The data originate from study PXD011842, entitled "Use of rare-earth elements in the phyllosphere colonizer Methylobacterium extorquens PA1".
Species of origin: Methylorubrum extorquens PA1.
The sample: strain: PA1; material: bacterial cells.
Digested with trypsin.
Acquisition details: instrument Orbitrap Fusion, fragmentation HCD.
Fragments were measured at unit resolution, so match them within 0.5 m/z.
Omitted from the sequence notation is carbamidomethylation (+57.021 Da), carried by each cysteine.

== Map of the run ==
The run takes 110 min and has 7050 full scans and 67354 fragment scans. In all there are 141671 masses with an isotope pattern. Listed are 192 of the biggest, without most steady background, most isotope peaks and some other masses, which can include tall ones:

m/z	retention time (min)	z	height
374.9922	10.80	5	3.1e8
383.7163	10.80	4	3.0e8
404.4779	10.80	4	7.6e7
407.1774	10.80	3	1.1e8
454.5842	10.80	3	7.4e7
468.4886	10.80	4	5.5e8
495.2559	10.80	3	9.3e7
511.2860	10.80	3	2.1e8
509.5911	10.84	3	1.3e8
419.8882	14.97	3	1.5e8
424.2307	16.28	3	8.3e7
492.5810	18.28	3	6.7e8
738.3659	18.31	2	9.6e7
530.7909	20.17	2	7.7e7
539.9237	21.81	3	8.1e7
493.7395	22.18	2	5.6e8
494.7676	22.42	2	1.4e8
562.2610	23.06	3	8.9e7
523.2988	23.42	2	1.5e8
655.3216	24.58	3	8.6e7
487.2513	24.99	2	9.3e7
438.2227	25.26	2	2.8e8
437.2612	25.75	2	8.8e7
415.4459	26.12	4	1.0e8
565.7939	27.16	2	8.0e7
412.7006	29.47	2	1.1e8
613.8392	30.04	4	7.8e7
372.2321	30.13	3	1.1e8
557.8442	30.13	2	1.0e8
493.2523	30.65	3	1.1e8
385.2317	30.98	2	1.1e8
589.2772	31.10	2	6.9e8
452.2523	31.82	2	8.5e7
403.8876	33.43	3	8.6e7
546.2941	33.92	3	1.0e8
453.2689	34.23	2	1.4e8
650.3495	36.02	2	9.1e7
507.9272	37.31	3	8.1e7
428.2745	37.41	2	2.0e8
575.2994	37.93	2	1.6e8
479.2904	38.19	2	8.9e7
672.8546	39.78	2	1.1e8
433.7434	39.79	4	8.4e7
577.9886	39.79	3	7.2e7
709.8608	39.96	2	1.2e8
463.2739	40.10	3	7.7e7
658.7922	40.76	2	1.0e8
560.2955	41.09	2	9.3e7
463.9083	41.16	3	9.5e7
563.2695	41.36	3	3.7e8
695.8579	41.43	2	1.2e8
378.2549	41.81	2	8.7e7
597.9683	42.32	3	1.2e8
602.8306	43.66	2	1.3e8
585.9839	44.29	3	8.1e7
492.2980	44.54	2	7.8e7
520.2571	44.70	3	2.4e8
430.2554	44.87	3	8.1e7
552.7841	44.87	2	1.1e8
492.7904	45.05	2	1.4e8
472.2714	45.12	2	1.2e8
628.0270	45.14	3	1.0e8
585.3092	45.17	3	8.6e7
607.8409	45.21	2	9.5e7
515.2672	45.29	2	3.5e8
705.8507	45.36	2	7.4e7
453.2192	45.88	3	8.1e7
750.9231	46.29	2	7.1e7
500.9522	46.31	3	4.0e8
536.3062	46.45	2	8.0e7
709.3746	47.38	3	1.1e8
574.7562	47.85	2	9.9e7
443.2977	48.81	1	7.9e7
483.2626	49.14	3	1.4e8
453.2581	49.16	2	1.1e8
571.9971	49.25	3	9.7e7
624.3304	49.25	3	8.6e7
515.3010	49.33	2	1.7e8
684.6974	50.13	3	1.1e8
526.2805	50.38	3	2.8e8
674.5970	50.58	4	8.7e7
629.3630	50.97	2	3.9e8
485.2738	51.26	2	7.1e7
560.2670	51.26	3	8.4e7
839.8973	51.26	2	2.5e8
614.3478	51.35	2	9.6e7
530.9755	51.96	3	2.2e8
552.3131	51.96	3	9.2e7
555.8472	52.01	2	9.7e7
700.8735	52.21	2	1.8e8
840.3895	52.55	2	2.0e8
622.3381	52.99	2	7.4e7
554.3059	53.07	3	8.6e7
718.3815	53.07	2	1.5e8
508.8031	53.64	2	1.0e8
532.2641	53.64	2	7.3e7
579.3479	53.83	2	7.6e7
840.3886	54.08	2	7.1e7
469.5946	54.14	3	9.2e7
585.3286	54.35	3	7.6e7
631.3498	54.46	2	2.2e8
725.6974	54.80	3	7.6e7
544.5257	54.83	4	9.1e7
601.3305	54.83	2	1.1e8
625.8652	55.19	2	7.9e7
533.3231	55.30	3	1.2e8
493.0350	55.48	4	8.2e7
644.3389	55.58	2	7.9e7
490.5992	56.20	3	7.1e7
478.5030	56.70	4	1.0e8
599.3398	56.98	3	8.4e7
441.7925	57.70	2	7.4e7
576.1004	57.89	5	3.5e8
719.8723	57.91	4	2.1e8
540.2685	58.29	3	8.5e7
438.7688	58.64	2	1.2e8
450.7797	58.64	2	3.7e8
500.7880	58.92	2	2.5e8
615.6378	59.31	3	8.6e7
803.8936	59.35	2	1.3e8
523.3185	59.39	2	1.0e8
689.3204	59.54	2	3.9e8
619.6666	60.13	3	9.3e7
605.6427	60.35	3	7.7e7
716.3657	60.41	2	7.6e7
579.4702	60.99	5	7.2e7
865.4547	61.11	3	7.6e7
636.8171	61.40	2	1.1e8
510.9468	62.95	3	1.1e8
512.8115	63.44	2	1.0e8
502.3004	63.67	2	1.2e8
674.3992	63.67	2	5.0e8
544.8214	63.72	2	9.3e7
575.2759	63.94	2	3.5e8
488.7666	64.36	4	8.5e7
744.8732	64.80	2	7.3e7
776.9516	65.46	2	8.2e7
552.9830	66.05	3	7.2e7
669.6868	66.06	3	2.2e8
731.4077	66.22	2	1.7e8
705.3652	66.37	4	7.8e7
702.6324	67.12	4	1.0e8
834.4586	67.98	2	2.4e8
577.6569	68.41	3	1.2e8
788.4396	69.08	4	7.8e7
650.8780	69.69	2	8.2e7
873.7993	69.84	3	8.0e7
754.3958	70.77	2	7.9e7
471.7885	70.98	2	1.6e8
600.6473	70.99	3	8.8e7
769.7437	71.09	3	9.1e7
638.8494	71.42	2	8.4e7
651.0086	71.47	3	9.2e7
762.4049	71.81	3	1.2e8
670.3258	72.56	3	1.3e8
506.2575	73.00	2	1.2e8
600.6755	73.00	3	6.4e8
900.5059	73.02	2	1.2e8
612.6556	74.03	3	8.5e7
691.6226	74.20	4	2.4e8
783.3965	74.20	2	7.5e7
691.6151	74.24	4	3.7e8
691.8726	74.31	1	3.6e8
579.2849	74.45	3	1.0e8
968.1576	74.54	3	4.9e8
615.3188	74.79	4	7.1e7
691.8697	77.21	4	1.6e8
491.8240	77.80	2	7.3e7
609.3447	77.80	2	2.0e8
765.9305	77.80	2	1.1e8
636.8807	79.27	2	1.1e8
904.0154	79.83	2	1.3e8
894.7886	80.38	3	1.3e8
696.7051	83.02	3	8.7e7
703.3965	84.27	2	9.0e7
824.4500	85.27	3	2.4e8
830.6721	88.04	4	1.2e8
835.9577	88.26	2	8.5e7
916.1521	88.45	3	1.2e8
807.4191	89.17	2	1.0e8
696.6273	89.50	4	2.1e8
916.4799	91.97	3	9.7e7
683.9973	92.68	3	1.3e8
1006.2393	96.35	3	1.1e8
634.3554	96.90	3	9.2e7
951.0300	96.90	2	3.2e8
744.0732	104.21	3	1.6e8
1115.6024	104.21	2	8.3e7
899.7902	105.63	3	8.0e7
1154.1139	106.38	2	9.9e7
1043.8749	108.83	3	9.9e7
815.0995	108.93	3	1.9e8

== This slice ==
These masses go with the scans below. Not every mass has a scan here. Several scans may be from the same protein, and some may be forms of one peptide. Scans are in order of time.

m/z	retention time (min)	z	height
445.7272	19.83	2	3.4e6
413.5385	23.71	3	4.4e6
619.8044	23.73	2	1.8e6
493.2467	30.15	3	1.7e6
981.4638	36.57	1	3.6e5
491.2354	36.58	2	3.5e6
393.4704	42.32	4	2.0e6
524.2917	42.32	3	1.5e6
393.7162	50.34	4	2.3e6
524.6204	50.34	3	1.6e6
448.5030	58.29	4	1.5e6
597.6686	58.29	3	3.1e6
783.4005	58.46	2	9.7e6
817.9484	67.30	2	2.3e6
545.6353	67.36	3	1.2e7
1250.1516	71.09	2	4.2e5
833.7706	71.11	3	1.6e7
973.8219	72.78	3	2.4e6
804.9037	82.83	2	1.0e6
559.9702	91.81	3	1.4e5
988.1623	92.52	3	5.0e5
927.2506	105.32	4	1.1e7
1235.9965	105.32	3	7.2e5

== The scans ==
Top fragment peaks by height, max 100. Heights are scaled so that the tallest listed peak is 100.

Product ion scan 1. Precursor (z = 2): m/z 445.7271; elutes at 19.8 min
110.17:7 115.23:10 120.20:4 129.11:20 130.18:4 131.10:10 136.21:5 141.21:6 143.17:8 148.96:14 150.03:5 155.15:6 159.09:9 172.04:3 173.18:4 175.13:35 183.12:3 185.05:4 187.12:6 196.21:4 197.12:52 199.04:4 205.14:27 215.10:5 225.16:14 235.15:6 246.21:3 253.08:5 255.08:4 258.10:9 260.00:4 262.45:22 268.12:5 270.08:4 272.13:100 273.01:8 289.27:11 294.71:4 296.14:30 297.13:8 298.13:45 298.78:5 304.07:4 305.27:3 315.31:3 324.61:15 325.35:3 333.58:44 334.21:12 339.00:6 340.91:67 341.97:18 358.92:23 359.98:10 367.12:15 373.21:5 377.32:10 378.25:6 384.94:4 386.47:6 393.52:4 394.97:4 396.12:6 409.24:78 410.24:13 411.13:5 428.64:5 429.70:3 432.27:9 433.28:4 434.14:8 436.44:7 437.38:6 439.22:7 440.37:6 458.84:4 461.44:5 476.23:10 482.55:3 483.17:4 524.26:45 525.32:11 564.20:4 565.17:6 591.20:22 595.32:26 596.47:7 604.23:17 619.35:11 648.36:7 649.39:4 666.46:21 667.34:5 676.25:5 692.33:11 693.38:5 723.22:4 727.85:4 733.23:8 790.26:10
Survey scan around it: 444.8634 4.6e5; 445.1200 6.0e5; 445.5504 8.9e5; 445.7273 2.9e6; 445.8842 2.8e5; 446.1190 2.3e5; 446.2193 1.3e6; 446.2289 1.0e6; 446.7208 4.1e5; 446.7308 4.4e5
Proposed peptides:
- (pyro)-QIAADHPR [0.99]
Peak annotations: {"110.17": "immonium H", "175.13": "y1", "197.12": "a2", "225.16": "b2", "268.12": "a3", "272.13": "y2", "296.14": "b3", "298.13": "y5(2+)", "333.58": "y6(2+)", "358.92": "b7(2+)", "367.12": "b4", "409.24": "y3", "410.24": "y3 isotope", "524.26": "y4", "525.32": "y4 isotope", "595.32": "y5", "596.47": "y5 isotope", "619.35": "b6", "648.36": "y6-18", "666.46": "y6", "667.34": "y6 isotope"}

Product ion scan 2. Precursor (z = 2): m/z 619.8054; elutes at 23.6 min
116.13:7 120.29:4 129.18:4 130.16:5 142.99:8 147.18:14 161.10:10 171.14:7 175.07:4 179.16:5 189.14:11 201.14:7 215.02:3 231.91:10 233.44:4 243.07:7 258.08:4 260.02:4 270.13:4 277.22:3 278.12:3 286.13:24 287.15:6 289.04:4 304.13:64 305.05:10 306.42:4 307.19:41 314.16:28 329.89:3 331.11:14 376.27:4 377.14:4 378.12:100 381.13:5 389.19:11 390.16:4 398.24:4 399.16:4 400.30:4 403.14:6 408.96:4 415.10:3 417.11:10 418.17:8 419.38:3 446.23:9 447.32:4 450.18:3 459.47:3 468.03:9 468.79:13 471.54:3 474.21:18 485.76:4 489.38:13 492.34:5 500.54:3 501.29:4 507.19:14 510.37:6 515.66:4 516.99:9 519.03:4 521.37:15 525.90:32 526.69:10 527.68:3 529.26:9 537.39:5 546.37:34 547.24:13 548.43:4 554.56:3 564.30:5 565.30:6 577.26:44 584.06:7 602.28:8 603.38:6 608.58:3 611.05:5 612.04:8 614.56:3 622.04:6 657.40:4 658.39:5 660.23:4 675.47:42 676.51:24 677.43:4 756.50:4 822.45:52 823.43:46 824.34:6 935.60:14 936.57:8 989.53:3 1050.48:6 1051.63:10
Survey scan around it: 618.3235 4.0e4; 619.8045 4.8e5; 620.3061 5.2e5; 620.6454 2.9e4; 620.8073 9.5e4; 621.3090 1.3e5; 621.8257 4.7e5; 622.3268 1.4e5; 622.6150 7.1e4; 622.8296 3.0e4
Proposed peptides:
- STDLFEGGREK [0.99]
Peak annotations: {"129.18": "y1-18", "130.16": "y1-17", "147.18": "y1", "161.10": "a2", "171.14": "b2-18", "189.14": "b2", "286.13": "b3-18", "304.13": "b3", "389.19": "a4", "399.16": "b4-18", "489.38": "y4", "516.99": "y9-18(2+)", "525.90": "y9(2+)", "529.26": "y5-17", "546.37": "y5", "547.24": "y5 isotope", "564.30": "b5", "657.40": "y6-18", "658.39": "y6-17", "675.47": "y6", "676.51": "y6 isotope", "822.45": "y7", "935.60": "y8", "936.57": "y8 isotope", "1050.48": "y9"}

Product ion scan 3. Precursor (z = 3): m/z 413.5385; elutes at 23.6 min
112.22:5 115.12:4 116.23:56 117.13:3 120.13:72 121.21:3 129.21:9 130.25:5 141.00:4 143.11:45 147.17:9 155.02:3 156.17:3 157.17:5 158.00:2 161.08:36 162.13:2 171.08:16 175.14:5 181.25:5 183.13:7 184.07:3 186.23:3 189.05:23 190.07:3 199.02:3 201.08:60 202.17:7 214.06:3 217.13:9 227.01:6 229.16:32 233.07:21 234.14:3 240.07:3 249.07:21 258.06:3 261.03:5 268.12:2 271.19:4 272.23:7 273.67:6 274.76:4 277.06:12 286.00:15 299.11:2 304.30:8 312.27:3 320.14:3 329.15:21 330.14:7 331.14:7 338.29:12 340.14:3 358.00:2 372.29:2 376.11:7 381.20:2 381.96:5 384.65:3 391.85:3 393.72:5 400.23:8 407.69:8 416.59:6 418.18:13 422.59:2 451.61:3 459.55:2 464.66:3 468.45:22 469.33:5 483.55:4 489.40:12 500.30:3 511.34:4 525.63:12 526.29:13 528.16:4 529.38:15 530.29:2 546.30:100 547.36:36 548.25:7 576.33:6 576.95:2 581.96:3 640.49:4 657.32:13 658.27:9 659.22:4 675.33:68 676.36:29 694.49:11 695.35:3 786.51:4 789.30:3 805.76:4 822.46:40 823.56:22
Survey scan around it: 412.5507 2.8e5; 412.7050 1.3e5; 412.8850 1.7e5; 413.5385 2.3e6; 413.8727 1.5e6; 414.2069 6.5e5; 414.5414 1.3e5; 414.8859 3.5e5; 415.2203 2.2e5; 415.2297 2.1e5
Same neutral mass as scan 2, at another charge and at about the same time. Shared peaks include that scan's b2, y1, y4, y5, y6, y7 and y9(2+).
Proposed peptides:
- STDLFEGGREK [0.99]
Peak annotations: {"120.13": "immonium F", "147.17": "y1", "161.08": "a2", "171.08": "b2-18", "189.05": "b2", "329.15": "y6-18(2+)", "338.29": "y6(2+) or b6-18(2+)", "468.45": "y8(2+)", "489.40": "y4", "525.63": "y9(2+)", "546.30": "y5", "547.36": "y5 isotope", "576.33": "y10(2+)", "657.32": "y6-18", "675.33": "y6", "676.36": "y6 isotope", "822.46": "y7", "823.56": "y7 isotope"}

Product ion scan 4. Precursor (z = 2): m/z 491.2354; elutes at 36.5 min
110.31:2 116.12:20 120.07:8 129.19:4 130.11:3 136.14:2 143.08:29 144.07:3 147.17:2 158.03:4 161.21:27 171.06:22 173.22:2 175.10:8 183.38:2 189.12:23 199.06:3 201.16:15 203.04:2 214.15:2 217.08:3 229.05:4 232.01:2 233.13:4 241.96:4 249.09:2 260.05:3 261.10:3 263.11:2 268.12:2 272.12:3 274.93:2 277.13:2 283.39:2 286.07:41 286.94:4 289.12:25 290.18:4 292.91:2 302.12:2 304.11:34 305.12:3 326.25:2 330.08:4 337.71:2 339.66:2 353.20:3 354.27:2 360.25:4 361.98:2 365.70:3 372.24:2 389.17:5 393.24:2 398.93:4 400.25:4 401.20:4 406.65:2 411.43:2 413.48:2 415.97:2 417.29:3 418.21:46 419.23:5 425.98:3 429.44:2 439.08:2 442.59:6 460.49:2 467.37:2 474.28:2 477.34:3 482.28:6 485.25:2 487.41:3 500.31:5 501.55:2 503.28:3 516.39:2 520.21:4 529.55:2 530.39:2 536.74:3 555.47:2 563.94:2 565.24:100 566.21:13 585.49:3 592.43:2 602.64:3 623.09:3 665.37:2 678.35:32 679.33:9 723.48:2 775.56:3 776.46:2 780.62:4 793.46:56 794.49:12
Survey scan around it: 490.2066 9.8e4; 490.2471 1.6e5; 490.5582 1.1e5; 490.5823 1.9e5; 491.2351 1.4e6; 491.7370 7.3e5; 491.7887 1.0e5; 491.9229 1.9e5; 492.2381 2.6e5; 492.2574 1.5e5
Relative to scan 3, this peptide measures about 257.14 Da lighter. Shared peaks include scan 3's b2. Shifted by that mass: scan 3's y5 to 289.12 (y3 here), y6 to 418.21 (y4 here), y7 to 565.24 (y5 here).
Proposed peptides:
- STDLFEGGR [0.99]
Peak annotations: {"120.07": "immonium F", "161.21": "a2", "171.06": "b2-18", "175.10": "y1", "189.12": "b2", "214.15": "y2-18", "272.12": "y3-17", "286.07": "b3-18", "289.12": "y3", "304.11": "b3", "401.20": "y4-17", "417.29": "b4", "418.21": "y4", "419.23": "y4 isotope", "565.24": "y5", "566.21": "y5 isotope", "678.35": "y6", "679.33": "y6 isotope", "793.46": "y7", "794.49": "y7 isotope"}

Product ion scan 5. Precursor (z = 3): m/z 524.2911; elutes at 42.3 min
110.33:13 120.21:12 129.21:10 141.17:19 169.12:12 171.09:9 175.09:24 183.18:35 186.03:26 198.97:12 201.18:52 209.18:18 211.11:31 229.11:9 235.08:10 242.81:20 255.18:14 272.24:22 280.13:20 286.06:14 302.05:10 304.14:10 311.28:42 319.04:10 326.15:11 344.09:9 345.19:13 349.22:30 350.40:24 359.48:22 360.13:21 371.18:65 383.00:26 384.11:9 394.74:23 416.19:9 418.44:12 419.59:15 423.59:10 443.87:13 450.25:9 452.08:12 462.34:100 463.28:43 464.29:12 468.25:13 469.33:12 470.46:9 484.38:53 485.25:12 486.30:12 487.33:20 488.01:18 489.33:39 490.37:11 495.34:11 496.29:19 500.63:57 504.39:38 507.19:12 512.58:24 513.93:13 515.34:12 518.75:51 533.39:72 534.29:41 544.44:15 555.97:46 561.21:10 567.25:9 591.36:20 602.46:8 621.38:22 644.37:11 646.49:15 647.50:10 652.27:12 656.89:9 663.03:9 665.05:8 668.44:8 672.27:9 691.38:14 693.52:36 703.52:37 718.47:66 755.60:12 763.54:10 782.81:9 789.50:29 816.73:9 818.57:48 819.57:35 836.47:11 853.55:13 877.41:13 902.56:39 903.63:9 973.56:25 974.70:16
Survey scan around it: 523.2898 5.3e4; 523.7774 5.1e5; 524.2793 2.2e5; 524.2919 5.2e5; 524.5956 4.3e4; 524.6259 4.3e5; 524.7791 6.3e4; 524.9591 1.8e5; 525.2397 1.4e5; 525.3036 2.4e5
Proposed peptides:
- ANGFAHALAPHLVPR [0.99]
Peak annotations: {"120.21": "immonium F", "169.12": "b2-17", "175.09": "y1", "186.03": "b2", "255.18": "y2-17", "272.24": "y2", "311.28": "y5(2+)", "371.18": "y3", "452.08": "y8(2+)", "484.38": "y4", "485.25": "y4 isotope", "487.33": "y9(2+)", "500.63": "y14(3+)", "544.44": "b11(2+)", "555.97": "y10(2+)", "591.36": "y11(2+)", "621.38": "y5", "665.05": "y12(2+)", "693.52": "y13(2+)", "718.47": "y6", "789.50": "y7", "902.56": "y8", "903.63": "y8 isotope", "973.56": "y9", "974.70": "y9 isotope"}

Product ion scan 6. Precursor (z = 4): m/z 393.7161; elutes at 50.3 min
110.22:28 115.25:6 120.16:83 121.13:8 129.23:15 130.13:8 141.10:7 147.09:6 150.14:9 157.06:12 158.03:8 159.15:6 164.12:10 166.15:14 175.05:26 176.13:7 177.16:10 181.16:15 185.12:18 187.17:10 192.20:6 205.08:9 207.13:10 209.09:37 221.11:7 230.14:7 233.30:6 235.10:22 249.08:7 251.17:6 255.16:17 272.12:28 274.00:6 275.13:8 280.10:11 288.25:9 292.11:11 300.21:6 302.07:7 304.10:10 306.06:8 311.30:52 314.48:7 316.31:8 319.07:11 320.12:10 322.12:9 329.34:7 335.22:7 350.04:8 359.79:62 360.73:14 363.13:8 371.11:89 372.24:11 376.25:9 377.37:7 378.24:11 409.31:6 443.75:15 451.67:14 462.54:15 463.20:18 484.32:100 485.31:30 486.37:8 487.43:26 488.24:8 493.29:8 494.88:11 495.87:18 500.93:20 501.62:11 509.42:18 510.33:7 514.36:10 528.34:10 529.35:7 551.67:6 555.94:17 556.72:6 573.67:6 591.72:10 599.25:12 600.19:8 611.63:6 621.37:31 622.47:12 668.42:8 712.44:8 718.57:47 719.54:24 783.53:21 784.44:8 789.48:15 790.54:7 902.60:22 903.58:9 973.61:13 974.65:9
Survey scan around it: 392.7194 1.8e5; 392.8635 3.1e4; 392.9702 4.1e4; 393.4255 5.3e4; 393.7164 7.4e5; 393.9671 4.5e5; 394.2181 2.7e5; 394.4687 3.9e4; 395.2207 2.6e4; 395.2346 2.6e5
Compared with scan 5, this peptide measures about 0.98 Da heavier. The peaks in common include that scan's y6, y7, y8, y8(2+), y9, y9(2+), y10(2+) and y11(2+).
Proposed peptides:
- AN(deam)GFAHALAPHLVPR [0.95]
Peak annotations: {"110.22": "immonium H", "120.16": "immonium F", "157.06": "y1-18", "175.05": "y1", "187.17": "b2", "255.16": "y2-17", "272.12": "y2", "300.21": "b6(2+)", "311.30": "y5(2+)", "359.79": "y6(2+)", "371.11": "y3", "372.24": "y3 isotope", "451.67": "y8(2+)", "484.32": "y4", "485.31": "y4 isotope", "487.43": "y9(2+)", "555.94": "y10(2+)", "591.72": "y11(2+)", "599.25": "b6", "621.37": "y5", "622.47": "y5 isotope", "718.57": "y6", "719.54": "y6 isotope", "783.53": "b8", "784.44": "b8 isotope", "789.48": "y7", "790.54": "y7 isotope", "902.60": "y8", "903.58": "y8 isotope", "973.61": "y9", "974.65": "y9 isotope"}

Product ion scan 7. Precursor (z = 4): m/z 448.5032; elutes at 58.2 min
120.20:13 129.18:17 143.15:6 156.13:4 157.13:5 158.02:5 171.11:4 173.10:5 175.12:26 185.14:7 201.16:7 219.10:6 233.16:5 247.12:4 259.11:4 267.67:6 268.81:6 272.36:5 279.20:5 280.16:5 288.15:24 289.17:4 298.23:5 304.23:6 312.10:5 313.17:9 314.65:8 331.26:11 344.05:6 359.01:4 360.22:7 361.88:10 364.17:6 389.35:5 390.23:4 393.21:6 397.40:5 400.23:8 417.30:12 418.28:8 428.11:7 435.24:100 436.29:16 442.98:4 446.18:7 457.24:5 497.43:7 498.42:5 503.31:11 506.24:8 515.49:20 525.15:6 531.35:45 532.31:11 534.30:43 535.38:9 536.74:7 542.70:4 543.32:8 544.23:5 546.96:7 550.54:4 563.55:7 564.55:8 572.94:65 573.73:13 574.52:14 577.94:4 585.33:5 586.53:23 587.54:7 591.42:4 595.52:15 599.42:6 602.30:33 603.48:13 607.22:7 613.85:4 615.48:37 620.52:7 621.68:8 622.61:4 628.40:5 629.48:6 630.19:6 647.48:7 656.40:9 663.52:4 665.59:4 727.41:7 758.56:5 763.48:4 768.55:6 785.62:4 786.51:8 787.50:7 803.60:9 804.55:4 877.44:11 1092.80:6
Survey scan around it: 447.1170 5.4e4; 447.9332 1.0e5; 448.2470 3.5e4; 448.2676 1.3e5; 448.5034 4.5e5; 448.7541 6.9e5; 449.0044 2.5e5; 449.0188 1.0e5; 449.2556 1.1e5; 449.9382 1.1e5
Proposed peptides:
- RFLNAPSKDDIVFLR [0.99]
Peak annotations: {"120.20": "immonium F", "129.18": "a1", "157.13": "y1-18", "175.12": "y1", "288.15": "y2", "304.23": "b2", "400.23": "b3-17", "417.30": "b3", "435.24": "y3", "436.29": "y3 isotope", "503.31": "y8(2+) or a4", "515.49": "b9(2+)", "531.35": "b4", "532.31": "b4 isotope", "534.30": "y4", "535.38": "y4 isotope", "572.94": "b10(2+)", "585.33": "b5-17", "586.53": "y10-18(2+)", "595.52": "y10(2+)", "602.30": "b5", "603.48": "b5 isotope", "647.48": "y5", "877.44": "y7"}

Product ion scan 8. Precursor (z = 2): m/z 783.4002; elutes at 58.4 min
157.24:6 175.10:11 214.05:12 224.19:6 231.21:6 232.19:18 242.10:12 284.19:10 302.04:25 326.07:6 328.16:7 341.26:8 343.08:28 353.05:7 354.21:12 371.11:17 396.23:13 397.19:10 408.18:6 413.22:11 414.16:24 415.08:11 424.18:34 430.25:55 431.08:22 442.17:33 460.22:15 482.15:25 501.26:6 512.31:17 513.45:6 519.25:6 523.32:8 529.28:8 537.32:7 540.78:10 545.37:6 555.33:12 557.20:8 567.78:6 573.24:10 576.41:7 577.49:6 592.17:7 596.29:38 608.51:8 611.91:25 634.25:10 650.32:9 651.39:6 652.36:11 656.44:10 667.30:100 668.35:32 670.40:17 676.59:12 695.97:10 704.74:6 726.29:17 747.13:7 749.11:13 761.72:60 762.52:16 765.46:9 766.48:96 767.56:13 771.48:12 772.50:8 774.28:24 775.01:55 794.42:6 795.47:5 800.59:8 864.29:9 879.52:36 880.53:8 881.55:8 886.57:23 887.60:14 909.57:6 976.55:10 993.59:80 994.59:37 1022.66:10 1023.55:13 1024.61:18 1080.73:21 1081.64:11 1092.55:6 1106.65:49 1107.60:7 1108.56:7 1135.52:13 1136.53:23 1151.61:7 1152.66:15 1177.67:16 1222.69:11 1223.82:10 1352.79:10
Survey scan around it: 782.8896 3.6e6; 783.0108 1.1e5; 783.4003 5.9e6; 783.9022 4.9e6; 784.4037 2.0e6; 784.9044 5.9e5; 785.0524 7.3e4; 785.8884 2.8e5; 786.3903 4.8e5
Proposed peptides:
- GTTEAINLVANSYGR [0.99]
Peak annotations: {"157.24": "y1-18", "175.10": "y1", "232.19": "y2 or a3", "242.10": "b3-18", "371.11": "b4-18", "442.17": "b5-18", "460.22": "b5", "482.15": "y4", "545.37": "a6", "555.33": "b6-18", "573.24": "b6", "596.29": "y5", "650.32": "y6-17", "667.30": "y6", "668.35": "y6 isotope", "670.40": "b7-17", "766.48": "y7", "767.56": "y7 isotope", "800.59": "b8", "879.52": "y8", "880.53": "y8 isotope", "881.55": "b9-18", "976.55": "y9-17", "993.59": "y9", "994.59": "y9 isotope", "1106.65": "y10", "1107.60": "y10 isotope", "1177.67": "y11"}

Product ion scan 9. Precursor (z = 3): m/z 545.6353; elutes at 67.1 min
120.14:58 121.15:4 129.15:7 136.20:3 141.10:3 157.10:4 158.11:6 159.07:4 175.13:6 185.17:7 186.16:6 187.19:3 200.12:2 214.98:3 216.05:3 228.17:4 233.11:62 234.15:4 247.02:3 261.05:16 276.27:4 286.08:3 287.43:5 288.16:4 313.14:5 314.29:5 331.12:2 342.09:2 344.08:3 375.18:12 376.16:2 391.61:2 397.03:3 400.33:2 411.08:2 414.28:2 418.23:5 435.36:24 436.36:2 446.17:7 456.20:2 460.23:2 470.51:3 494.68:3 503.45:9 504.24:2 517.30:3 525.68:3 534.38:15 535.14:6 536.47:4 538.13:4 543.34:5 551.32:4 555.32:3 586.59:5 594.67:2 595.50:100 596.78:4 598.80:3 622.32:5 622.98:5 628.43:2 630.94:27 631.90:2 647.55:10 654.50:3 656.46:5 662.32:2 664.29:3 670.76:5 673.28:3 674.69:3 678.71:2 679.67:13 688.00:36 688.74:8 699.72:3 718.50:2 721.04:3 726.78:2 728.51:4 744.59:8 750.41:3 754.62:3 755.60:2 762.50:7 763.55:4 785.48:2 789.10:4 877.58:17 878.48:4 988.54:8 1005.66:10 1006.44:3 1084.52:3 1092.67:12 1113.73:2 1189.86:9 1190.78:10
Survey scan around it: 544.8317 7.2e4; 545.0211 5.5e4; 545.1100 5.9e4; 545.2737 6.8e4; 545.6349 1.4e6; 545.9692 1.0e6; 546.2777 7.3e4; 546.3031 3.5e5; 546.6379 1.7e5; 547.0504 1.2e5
Relative to scan 7, this peptide measures about 156.10 Da lighter. Shared peaks include that scan's y1, y3, y4, y5, y7 and y10(2+). Shifted by that mass: scan 7's b4 to 375.18 (b3 here).
Proposed peptides:
- FLNAPSKDDIVFLR [0.99]
Peak annotations: {"120.14": "immonium F", "158.11": "y1-17", "175.13": "y1", "233.11": "a2", "375.18": "b3", "376.16": "b3 isotope", "435.36": "y3", "436.36": "y3 isotope", "503.45": "y8(2+)", "534.38": "y4", "543.34": "b5", "551.32": "b10(2+)", "595.50": "y10(2+)", "630.94": "y11(2+)", "647.55": "y5", "688.00": "y12(2+)", "744.59": "y13(2+)", "762.50": "y6", "763.55": "y6 isotope", "877.58": "y7", "878.48": "y7 isotope", "988.54": "b9", "1005.66": "y8", "1092.67": "y9", "1189.86": "y10"}

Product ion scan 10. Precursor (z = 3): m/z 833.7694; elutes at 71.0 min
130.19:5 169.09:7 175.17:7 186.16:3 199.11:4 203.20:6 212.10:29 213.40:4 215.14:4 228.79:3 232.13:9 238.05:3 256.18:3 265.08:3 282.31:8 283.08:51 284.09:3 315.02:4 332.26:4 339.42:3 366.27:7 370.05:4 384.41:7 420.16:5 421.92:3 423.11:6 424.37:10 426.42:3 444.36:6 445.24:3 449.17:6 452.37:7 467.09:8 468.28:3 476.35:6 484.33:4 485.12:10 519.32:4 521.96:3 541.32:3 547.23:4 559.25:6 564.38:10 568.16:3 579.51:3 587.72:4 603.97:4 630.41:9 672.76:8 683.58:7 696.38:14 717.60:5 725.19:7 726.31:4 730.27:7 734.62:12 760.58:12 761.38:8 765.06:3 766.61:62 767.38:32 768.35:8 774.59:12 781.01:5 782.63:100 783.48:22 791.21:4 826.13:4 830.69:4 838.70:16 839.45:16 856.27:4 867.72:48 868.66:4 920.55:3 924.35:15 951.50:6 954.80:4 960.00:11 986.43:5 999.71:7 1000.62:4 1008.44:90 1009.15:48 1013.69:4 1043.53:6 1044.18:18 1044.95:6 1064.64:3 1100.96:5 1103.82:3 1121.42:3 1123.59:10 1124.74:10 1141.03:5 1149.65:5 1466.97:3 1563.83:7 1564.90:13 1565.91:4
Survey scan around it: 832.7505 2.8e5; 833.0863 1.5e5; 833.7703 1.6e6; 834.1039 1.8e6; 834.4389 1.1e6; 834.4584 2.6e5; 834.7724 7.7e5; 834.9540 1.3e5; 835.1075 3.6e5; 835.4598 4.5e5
Proposed peptides:
- TTPNAPALGLPTGNAGDLAHADLVGR [0.99]
Peak annotations: {"203.20": "b2", "215.14": "y2-17", "232.13": "y2", "444.36": "y4", "485.12": "b5", "541.32": "y5-18", "559.25": "y5", "564.38": "b6-18", "630.41": "y6", "672.76": "y21(3+)", "683.58": "y14(2+)", "696.38": "y22(3+)", "760.58": "y24-18(3+)", "766.61": "y24(3+) or b8", "782.63": "y16(2+)", "838.70": "y8 or y17(2+)", "867.72": "y18(2+)", "924.35": "y19(2+)", "951.50": "y9", "960.00": "y20(2+)", "1008.44": "y21(2+)", "1123.59": "y11", "1563.83": "y16"}

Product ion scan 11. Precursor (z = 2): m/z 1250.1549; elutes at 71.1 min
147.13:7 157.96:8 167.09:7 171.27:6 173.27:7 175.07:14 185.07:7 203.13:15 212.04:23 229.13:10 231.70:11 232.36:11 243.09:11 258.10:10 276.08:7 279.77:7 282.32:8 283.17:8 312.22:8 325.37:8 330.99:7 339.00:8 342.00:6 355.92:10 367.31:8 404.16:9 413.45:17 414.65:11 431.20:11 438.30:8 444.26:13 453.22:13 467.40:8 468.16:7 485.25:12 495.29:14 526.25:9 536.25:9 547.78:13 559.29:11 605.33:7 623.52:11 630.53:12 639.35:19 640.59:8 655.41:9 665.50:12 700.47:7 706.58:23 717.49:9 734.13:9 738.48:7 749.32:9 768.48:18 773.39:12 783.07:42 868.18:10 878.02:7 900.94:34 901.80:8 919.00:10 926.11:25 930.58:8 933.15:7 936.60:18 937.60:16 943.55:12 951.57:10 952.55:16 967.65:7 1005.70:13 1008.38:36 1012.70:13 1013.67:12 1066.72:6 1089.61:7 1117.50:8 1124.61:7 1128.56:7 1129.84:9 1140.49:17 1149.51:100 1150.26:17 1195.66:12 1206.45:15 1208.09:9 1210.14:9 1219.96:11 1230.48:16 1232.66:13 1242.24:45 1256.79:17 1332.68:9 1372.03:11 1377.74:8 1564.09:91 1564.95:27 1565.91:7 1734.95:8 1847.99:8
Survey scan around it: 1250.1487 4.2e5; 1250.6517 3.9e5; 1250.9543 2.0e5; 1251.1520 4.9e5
Same neutral mass as scan 10, at another charge and at about the same time. Recurring here: scan 10's b5, y2, y4, y5, y6, y9, y16 and y21(2+).
Proposed peptides:
- TTPNAPALGLPTGNAGDLAHADLVGR [0.99]
Peak annotations: {"175.07": "y1 or a2", "185.07": "b2-18", "203.13": "b2", "232.36": "y2", "282.32": "b3-18", "444.26": "y4", "467.40": "b5-18", "485.25": "b5", "559.29": "y5", "630.53": "y6", "734.13": "y15(2+)", "738.48": "a8", "749.32": "b8-17 or y7-18", "936.60": "b10", "951.57": "y9", "1005.70": "a11", "1008.38": "y21(2+)", "1066.72": "y10", "1117.50": "b12-17", "1149.51": "y24(2+)", "1564.09": "y16", "1564.95": "y16 isotope"}

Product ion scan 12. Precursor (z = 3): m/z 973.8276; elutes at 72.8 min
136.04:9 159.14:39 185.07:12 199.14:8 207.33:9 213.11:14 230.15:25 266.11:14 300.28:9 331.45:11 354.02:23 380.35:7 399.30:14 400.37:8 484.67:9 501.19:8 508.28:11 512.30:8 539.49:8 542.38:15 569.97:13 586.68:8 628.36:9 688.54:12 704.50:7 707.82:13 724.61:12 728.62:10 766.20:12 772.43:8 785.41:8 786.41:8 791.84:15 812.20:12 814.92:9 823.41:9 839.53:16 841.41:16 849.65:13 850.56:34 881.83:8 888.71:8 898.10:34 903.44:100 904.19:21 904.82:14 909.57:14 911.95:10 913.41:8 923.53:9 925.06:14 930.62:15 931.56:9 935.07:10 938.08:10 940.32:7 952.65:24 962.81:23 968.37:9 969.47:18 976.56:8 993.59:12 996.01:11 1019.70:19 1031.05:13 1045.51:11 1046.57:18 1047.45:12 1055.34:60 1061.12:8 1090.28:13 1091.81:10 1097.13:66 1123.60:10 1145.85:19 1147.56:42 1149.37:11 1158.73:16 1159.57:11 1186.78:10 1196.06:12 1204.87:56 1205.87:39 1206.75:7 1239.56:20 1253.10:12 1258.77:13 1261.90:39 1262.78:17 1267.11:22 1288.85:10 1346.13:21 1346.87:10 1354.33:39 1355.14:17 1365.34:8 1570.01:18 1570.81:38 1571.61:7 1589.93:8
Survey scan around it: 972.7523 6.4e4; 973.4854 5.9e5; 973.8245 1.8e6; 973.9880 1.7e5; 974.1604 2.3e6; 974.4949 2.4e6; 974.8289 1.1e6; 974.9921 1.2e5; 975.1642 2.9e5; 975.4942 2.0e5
Proposed peptides:
- LVWLDNAATTHKPQSVIDATSEFYGR [0.99]
Peak annotations: {"136.04": "immonium Y", "159.14": "immonium W", "185.07": "a2", "213.11": "b2", "399.30": "b3", "512.30": "b4", "542.38": "y4", "724.61": "b13(2+)", "785.41": "y14(2+)", "841.41": "y7-18 or y23(3+)", "849.65": "y15(2+)", "881.83": "b16(2+)", "903.44": "y24(3+)", "913.41": "y8-17", "938.08": "b17(2+)", "996.01": "b18(2+)", "1031.05": "b19(2+)", "1045.51": "y9", "1090.28": "y20(2+)", "1147.56": "y21(2+)", "1158.73": "y10", "1159.57": "y10 isotope", "1204.87": "y22(2+)", "1239.56": "y11-18", "1354.33": "y24(2+)"}

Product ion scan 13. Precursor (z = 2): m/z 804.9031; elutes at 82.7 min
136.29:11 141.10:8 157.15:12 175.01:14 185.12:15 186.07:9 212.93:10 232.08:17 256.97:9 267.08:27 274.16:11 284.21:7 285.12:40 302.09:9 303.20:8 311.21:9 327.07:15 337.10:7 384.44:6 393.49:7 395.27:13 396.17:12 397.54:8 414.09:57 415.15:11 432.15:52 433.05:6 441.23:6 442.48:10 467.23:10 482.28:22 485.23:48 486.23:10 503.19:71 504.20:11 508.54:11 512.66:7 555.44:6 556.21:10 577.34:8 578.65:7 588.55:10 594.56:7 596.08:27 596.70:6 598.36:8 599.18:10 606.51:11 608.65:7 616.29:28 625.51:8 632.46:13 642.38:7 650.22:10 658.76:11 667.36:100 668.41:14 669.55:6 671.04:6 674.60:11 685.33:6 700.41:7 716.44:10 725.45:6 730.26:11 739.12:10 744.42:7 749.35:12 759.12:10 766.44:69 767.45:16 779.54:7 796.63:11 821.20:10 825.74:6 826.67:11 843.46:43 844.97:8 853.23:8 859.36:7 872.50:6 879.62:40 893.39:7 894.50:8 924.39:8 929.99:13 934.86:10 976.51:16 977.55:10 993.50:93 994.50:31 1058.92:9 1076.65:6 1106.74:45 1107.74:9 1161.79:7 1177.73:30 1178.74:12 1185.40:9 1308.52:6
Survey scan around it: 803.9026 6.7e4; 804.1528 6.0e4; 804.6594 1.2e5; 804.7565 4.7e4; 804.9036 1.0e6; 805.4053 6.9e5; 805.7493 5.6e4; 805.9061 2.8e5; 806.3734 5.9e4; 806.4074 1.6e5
Compared with scan 8, this peptide measures about 43.01 Da heavier. Recurring here: that scan's y1, y4, y6, y7, y8, y9, y10 and y11. Shifted by that mass: scan 8's b5 to 503.19, b6 to 616.29, b8 to 843.46.
Proposed peptides:
- (carb)-GTTEAINLVANSYGR [0.75]
Peak annotations: {"157.15": "y1-18", "175.01": "y1", "232.08": "y2", "285.12": "b3-18", "395.27": "y3", "414.09": "b4-18", "415.15": "b4-18 isotope", "432.15": "b4", "433.05": "b4 isotope", "482.28": "y4", "485.23": "b5-18", "486.23": "b5-18 isotope", "503.19": "b5", "504.20": "b5 isotope", "598.36": "b6-18", "616.29": "b6", "667.36": "y6", "668.41": "y6 isotope", "730.26": "b7", "749.35": "y7-17", "766.44": "y7", "767.45": "y7 isotope", "843.46": "b8", "879.62": "y8", "976.51": "y9-17", "977.55": "y9-17 isotope", "993.50": "y9", "994.50": "y9 isotope", "1106.74": "y10", "1107.74": "y10 isotope", "1177.73": "y11", "1178.74": "y11 isotope"}

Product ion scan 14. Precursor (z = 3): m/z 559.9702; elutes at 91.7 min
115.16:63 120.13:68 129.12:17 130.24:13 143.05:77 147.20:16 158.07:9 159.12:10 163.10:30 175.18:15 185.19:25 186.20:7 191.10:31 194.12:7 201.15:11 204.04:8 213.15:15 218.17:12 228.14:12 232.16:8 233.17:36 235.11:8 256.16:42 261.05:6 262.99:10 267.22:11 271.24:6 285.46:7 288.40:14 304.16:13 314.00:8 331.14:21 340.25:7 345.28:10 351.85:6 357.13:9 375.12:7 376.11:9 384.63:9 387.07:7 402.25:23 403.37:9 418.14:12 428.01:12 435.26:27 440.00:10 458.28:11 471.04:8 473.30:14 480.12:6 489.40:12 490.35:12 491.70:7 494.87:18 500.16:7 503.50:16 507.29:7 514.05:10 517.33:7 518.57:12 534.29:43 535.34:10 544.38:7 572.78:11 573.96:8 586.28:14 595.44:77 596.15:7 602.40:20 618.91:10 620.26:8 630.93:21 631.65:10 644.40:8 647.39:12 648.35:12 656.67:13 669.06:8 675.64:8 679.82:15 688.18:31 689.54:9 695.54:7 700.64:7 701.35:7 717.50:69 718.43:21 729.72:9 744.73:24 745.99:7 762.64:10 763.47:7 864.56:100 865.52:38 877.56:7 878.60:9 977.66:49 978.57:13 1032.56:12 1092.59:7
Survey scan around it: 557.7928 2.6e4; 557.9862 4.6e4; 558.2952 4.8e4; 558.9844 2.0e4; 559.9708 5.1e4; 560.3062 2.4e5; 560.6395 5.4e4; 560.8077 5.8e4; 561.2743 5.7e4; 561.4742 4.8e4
Compared with scan 9, this peptide measures about 43.00 Da heavier. Shared peaks include that scan's y5, y7, y8(2+), y9, y10(2+), y11(2+), y12(2+) and y13(2+). Shifted by that mass, divided by the ion's charge: that scan's b3 to 418.14, b5 to 586.28, b10(2+) to 572.78.
Proposed peptides:
- (carb)-FLNAPSKDDIVFLR [0.90]
Peak annotations: {"120.13": "immonium F", "158.07": "y1-17", "163.10": "a1", "175.18": "y1", "191.10": "b1", "218.17": "y3(2+)", "271.24": "y2-17", "304.16": "b2", "418.14": "b3", "435.26": "y3", "489.40": "b4", "503.50": "y8(2+)", "507.29": "b9-18(2+)", "517.33": "y4-17", "534.29": "y4", "535.34": "y4 isotope", "572.78": "b10(2+)", "586.28": "b5", "595.44": "y10(2+)", "630.93": "y11(2+)", "647.39": "y5", "688.18": "y12(2+)", "744.73": "y13(2+)", "877.56": "y7", "1092.59": "y9"}

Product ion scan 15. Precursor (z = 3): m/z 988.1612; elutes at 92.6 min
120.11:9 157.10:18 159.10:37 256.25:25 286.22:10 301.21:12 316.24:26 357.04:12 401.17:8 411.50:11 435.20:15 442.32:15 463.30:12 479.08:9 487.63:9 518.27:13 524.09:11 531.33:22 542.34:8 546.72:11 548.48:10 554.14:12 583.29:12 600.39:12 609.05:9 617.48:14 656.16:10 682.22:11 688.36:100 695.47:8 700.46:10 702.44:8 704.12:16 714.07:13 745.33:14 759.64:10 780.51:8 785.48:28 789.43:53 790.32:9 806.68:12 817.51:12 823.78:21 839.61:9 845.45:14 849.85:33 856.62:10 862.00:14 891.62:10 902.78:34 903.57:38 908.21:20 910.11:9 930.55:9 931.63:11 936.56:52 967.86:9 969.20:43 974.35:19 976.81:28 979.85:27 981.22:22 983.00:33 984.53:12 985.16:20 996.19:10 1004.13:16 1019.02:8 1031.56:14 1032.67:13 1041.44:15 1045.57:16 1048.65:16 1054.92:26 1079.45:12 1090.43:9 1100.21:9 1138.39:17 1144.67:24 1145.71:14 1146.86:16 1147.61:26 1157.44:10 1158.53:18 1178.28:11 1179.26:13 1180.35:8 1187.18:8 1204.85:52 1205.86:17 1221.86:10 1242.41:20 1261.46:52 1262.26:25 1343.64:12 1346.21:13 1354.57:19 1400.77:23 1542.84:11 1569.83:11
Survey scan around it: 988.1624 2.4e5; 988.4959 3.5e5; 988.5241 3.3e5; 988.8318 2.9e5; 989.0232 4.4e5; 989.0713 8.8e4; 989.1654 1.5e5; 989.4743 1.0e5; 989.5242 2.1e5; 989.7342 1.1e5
Against scan 12, the neutral mass is about 43.00 Da heavier. The peaks in common include scan 12's y4, y9, y10, y14(2+), y15(2+), y20(2+) and y22(2+). Moved by the same mass: that scan's b2 to 256.25, b3 to 442.32.
Proposed peptides:
- (carb)-LVWLDNAATTHKPQSVIDATSEFYGR [0.85]
Peak annotations: {"120.11": "immonium F", "157.10": "b1", "159.10": "immonium W", "256.25": "b2", "442.32": "b3", "542.34": "y4", "785.48": "y14(2+)", "849.85": "y15(2+)", "902.78": "b16(2+)", "930.55": "y8", "936.56": "y25(3+)", "1019.02": "y18(2+)", "1045.57": "y9", "1054.92": "y19(2+)", "1090.43": "y20(2+)", "1146.86": "b21(2+) or y21(2+)", "1158.53": "y10", "1204.85": "y22(2+)", "1261.46": "y23(2+)", "1569.83": "y14"}

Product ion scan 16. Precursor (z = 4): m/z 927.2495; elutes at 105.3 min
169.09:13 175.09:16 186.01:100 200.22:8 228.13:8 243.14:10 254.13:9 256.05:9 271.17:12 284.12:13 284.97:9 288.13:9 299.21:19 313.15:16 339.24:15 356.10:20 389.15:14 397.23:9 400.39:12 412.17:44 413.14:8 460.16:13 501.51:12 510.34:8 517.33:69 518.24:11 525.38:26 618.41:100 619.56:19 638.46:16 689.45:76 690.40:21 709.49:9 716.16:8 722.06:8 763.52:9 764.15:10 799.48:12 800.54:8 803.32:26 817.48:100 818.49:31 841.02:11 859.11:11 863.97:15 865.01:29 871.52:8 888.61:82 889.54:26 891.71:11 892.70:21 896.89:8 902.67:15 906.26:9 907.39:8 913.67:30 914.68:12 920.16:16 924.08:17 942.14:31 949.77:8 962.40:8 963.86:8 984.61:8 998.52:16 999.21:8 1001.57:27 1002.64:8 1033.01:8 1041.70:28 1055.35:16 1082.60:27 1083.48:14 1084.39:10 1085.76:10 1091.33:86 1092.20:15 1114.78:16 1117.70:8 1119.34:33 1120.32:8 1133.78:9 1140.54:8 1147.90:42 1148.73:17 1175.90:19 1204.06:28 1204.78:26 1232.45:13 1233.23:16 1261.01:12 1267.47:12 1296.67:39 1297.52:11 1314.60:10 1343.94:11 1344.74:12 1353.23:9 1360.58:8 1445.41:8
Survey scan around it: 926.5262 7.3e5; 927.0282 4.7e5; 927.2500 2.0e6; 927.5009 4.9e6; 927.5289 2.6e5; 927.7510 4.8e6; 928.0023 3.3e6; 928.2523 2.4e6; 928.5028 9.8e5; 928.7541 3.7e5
Proposed peptides:
- ANIGPGDEIIVSTIEHHANIVPWQLLAQATGATIR [0.99]
Peak annotations: {"169.09": "b2-17", "175.09": "y1", "186.01": "b2", "271.17": "a3 or y2-17", "288.13": "y2", "299.21": "b3", "389.15": "y3", "460.16": "y4", "501.51": "y10(2+)", "510.34": "b6", "517.33": "y5", "518.24": "y5 isotope", "618.41": "y6", "619.56": "y6 isotope", "689.45": "y7", "690.40": "y7 isotope", "763.52": "y14(2+)", "799.48": "y8-18", "800.54": "y8-18 isotope", "817.48": "y8", "818.49": "y8 isotope", "871.52": "y9-17", "888.61": "y9", "889.54": "y9 isotope", "892.70": "b17(2+)", "984.61": "y10-17", "1001.57": "y10", "1002.64": "y10 isotope", "1041.70": "b20(2+)", "1091.33": "b21(2+)", "1114.78": "y11", "1296.67": "b24(2+)", "1353.23": "b25(2+)", "1445.41": "b27(2+)"}

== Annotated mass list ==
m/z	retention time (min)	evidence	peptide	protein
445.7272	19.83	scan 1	(pyro)-QIAADHPR	cysteine desulfurase (A0AAX3WM19)
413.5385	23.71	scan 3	STDLFEGGREK	cysteine desulfurase (A0AAX3WM19)
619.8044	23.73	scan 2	STDLFEGGREK	cysteine desulfurase (A0AAX3WM19)
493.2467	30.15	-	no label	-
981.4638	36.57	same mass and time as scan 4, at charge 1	STDLFEGGR	cysteine desulfurase (A0AAX3WM19)
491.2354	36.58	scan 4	STDLFEGGR	cysteine desulfurase (A0AAX3WM19)
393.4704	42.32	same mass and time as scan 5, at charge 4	ANGFAHALAPHLVPR	cysteine desulfurase (A0AAX3WM19)
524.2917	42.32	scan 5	ANGFAHALAPHLVPR	cysteine desulfurase (A0AAX3WM19)
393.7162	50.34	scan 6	AN(deam)GFAHALAPHLVPR	cysteine desulfurase (A0AAX3WM19)
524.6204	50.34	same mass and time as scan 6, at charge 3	AN(deam)GFAHALAPHLVPR	cysteine desulfurase (A0AAX3WM19)
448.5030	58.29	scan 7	RFLNAPSKDDIVFLR	cysteine desulfurase (A0AAX3WM19)
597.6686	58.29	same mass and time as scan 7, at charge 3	RFLNAPSKDDIVFLR	cysteine desulfurase (A0AAX3WM19)
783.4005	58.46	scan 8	GTTEAINLVANSYGR	cysteine desulfurase (A0AAX3WM19)
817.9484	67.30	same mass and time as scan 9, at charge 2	FLNAPSKDDIVFLR	cysteine desulfurase (A0AAX3WM19)
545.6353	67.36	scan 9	FLNAPSKDDIVFLR	cysteine desulfurase (A0AAX3WM19)
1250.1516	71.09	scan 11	TTPNAPALGLPTGNAGDLAHADLVGR	cysteine desulfurase (A0AAX3WM19)
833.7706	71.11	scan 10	TTPNAPALGLPTGNAGDLAHADLVGR	cysteine desulfurase (A0AAX3WM19)
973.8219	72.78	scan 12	LVWLDNAATTHKPQSVIDATSEFYGR	cysteine desulfurase (A0AAX3WM19)
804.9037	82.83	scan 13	(carb)-GTTEAINLVANSYGR (uncertain)	cysteine desulfurase (A0AAX3WM19), if the peptide is right
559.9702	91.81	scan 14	(carb)-FLNAPSKDDIVFLR	cysteine desulfurase (A0AAX3WM19)
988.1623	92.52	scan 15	(carb)-LVWLDNAATTHKPQSVIDATSEFYGR	cysteine desulfurase (A0AAX3WM19)
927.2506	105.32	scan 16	ANIGPGDEIIVSTIEHHANIVPWQLLAQATGATIR	cysteine desulfurase (A0AAX3WM19)
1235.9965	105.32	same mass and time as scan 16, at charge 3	ANIGPGDEIIVSTIEHHANIVPWQLLAQATGATIR	cysteine desulfurase (A0AAX3WM19)

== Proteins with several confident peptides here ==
- Scans 1, 2, 3, 4, 5, 6, 7, 8, 9, 10, 11, 12, 14, 15 and 16: 10 peptides of cysteine desulfurase (KEC54_06695, A0AAX3WM19, Methylorubrum extorquens). These scans cover residues 2-27, 172-194, 294-319, 335-345 and 348-412 of its 674 residues. Scan 13 may belong here too.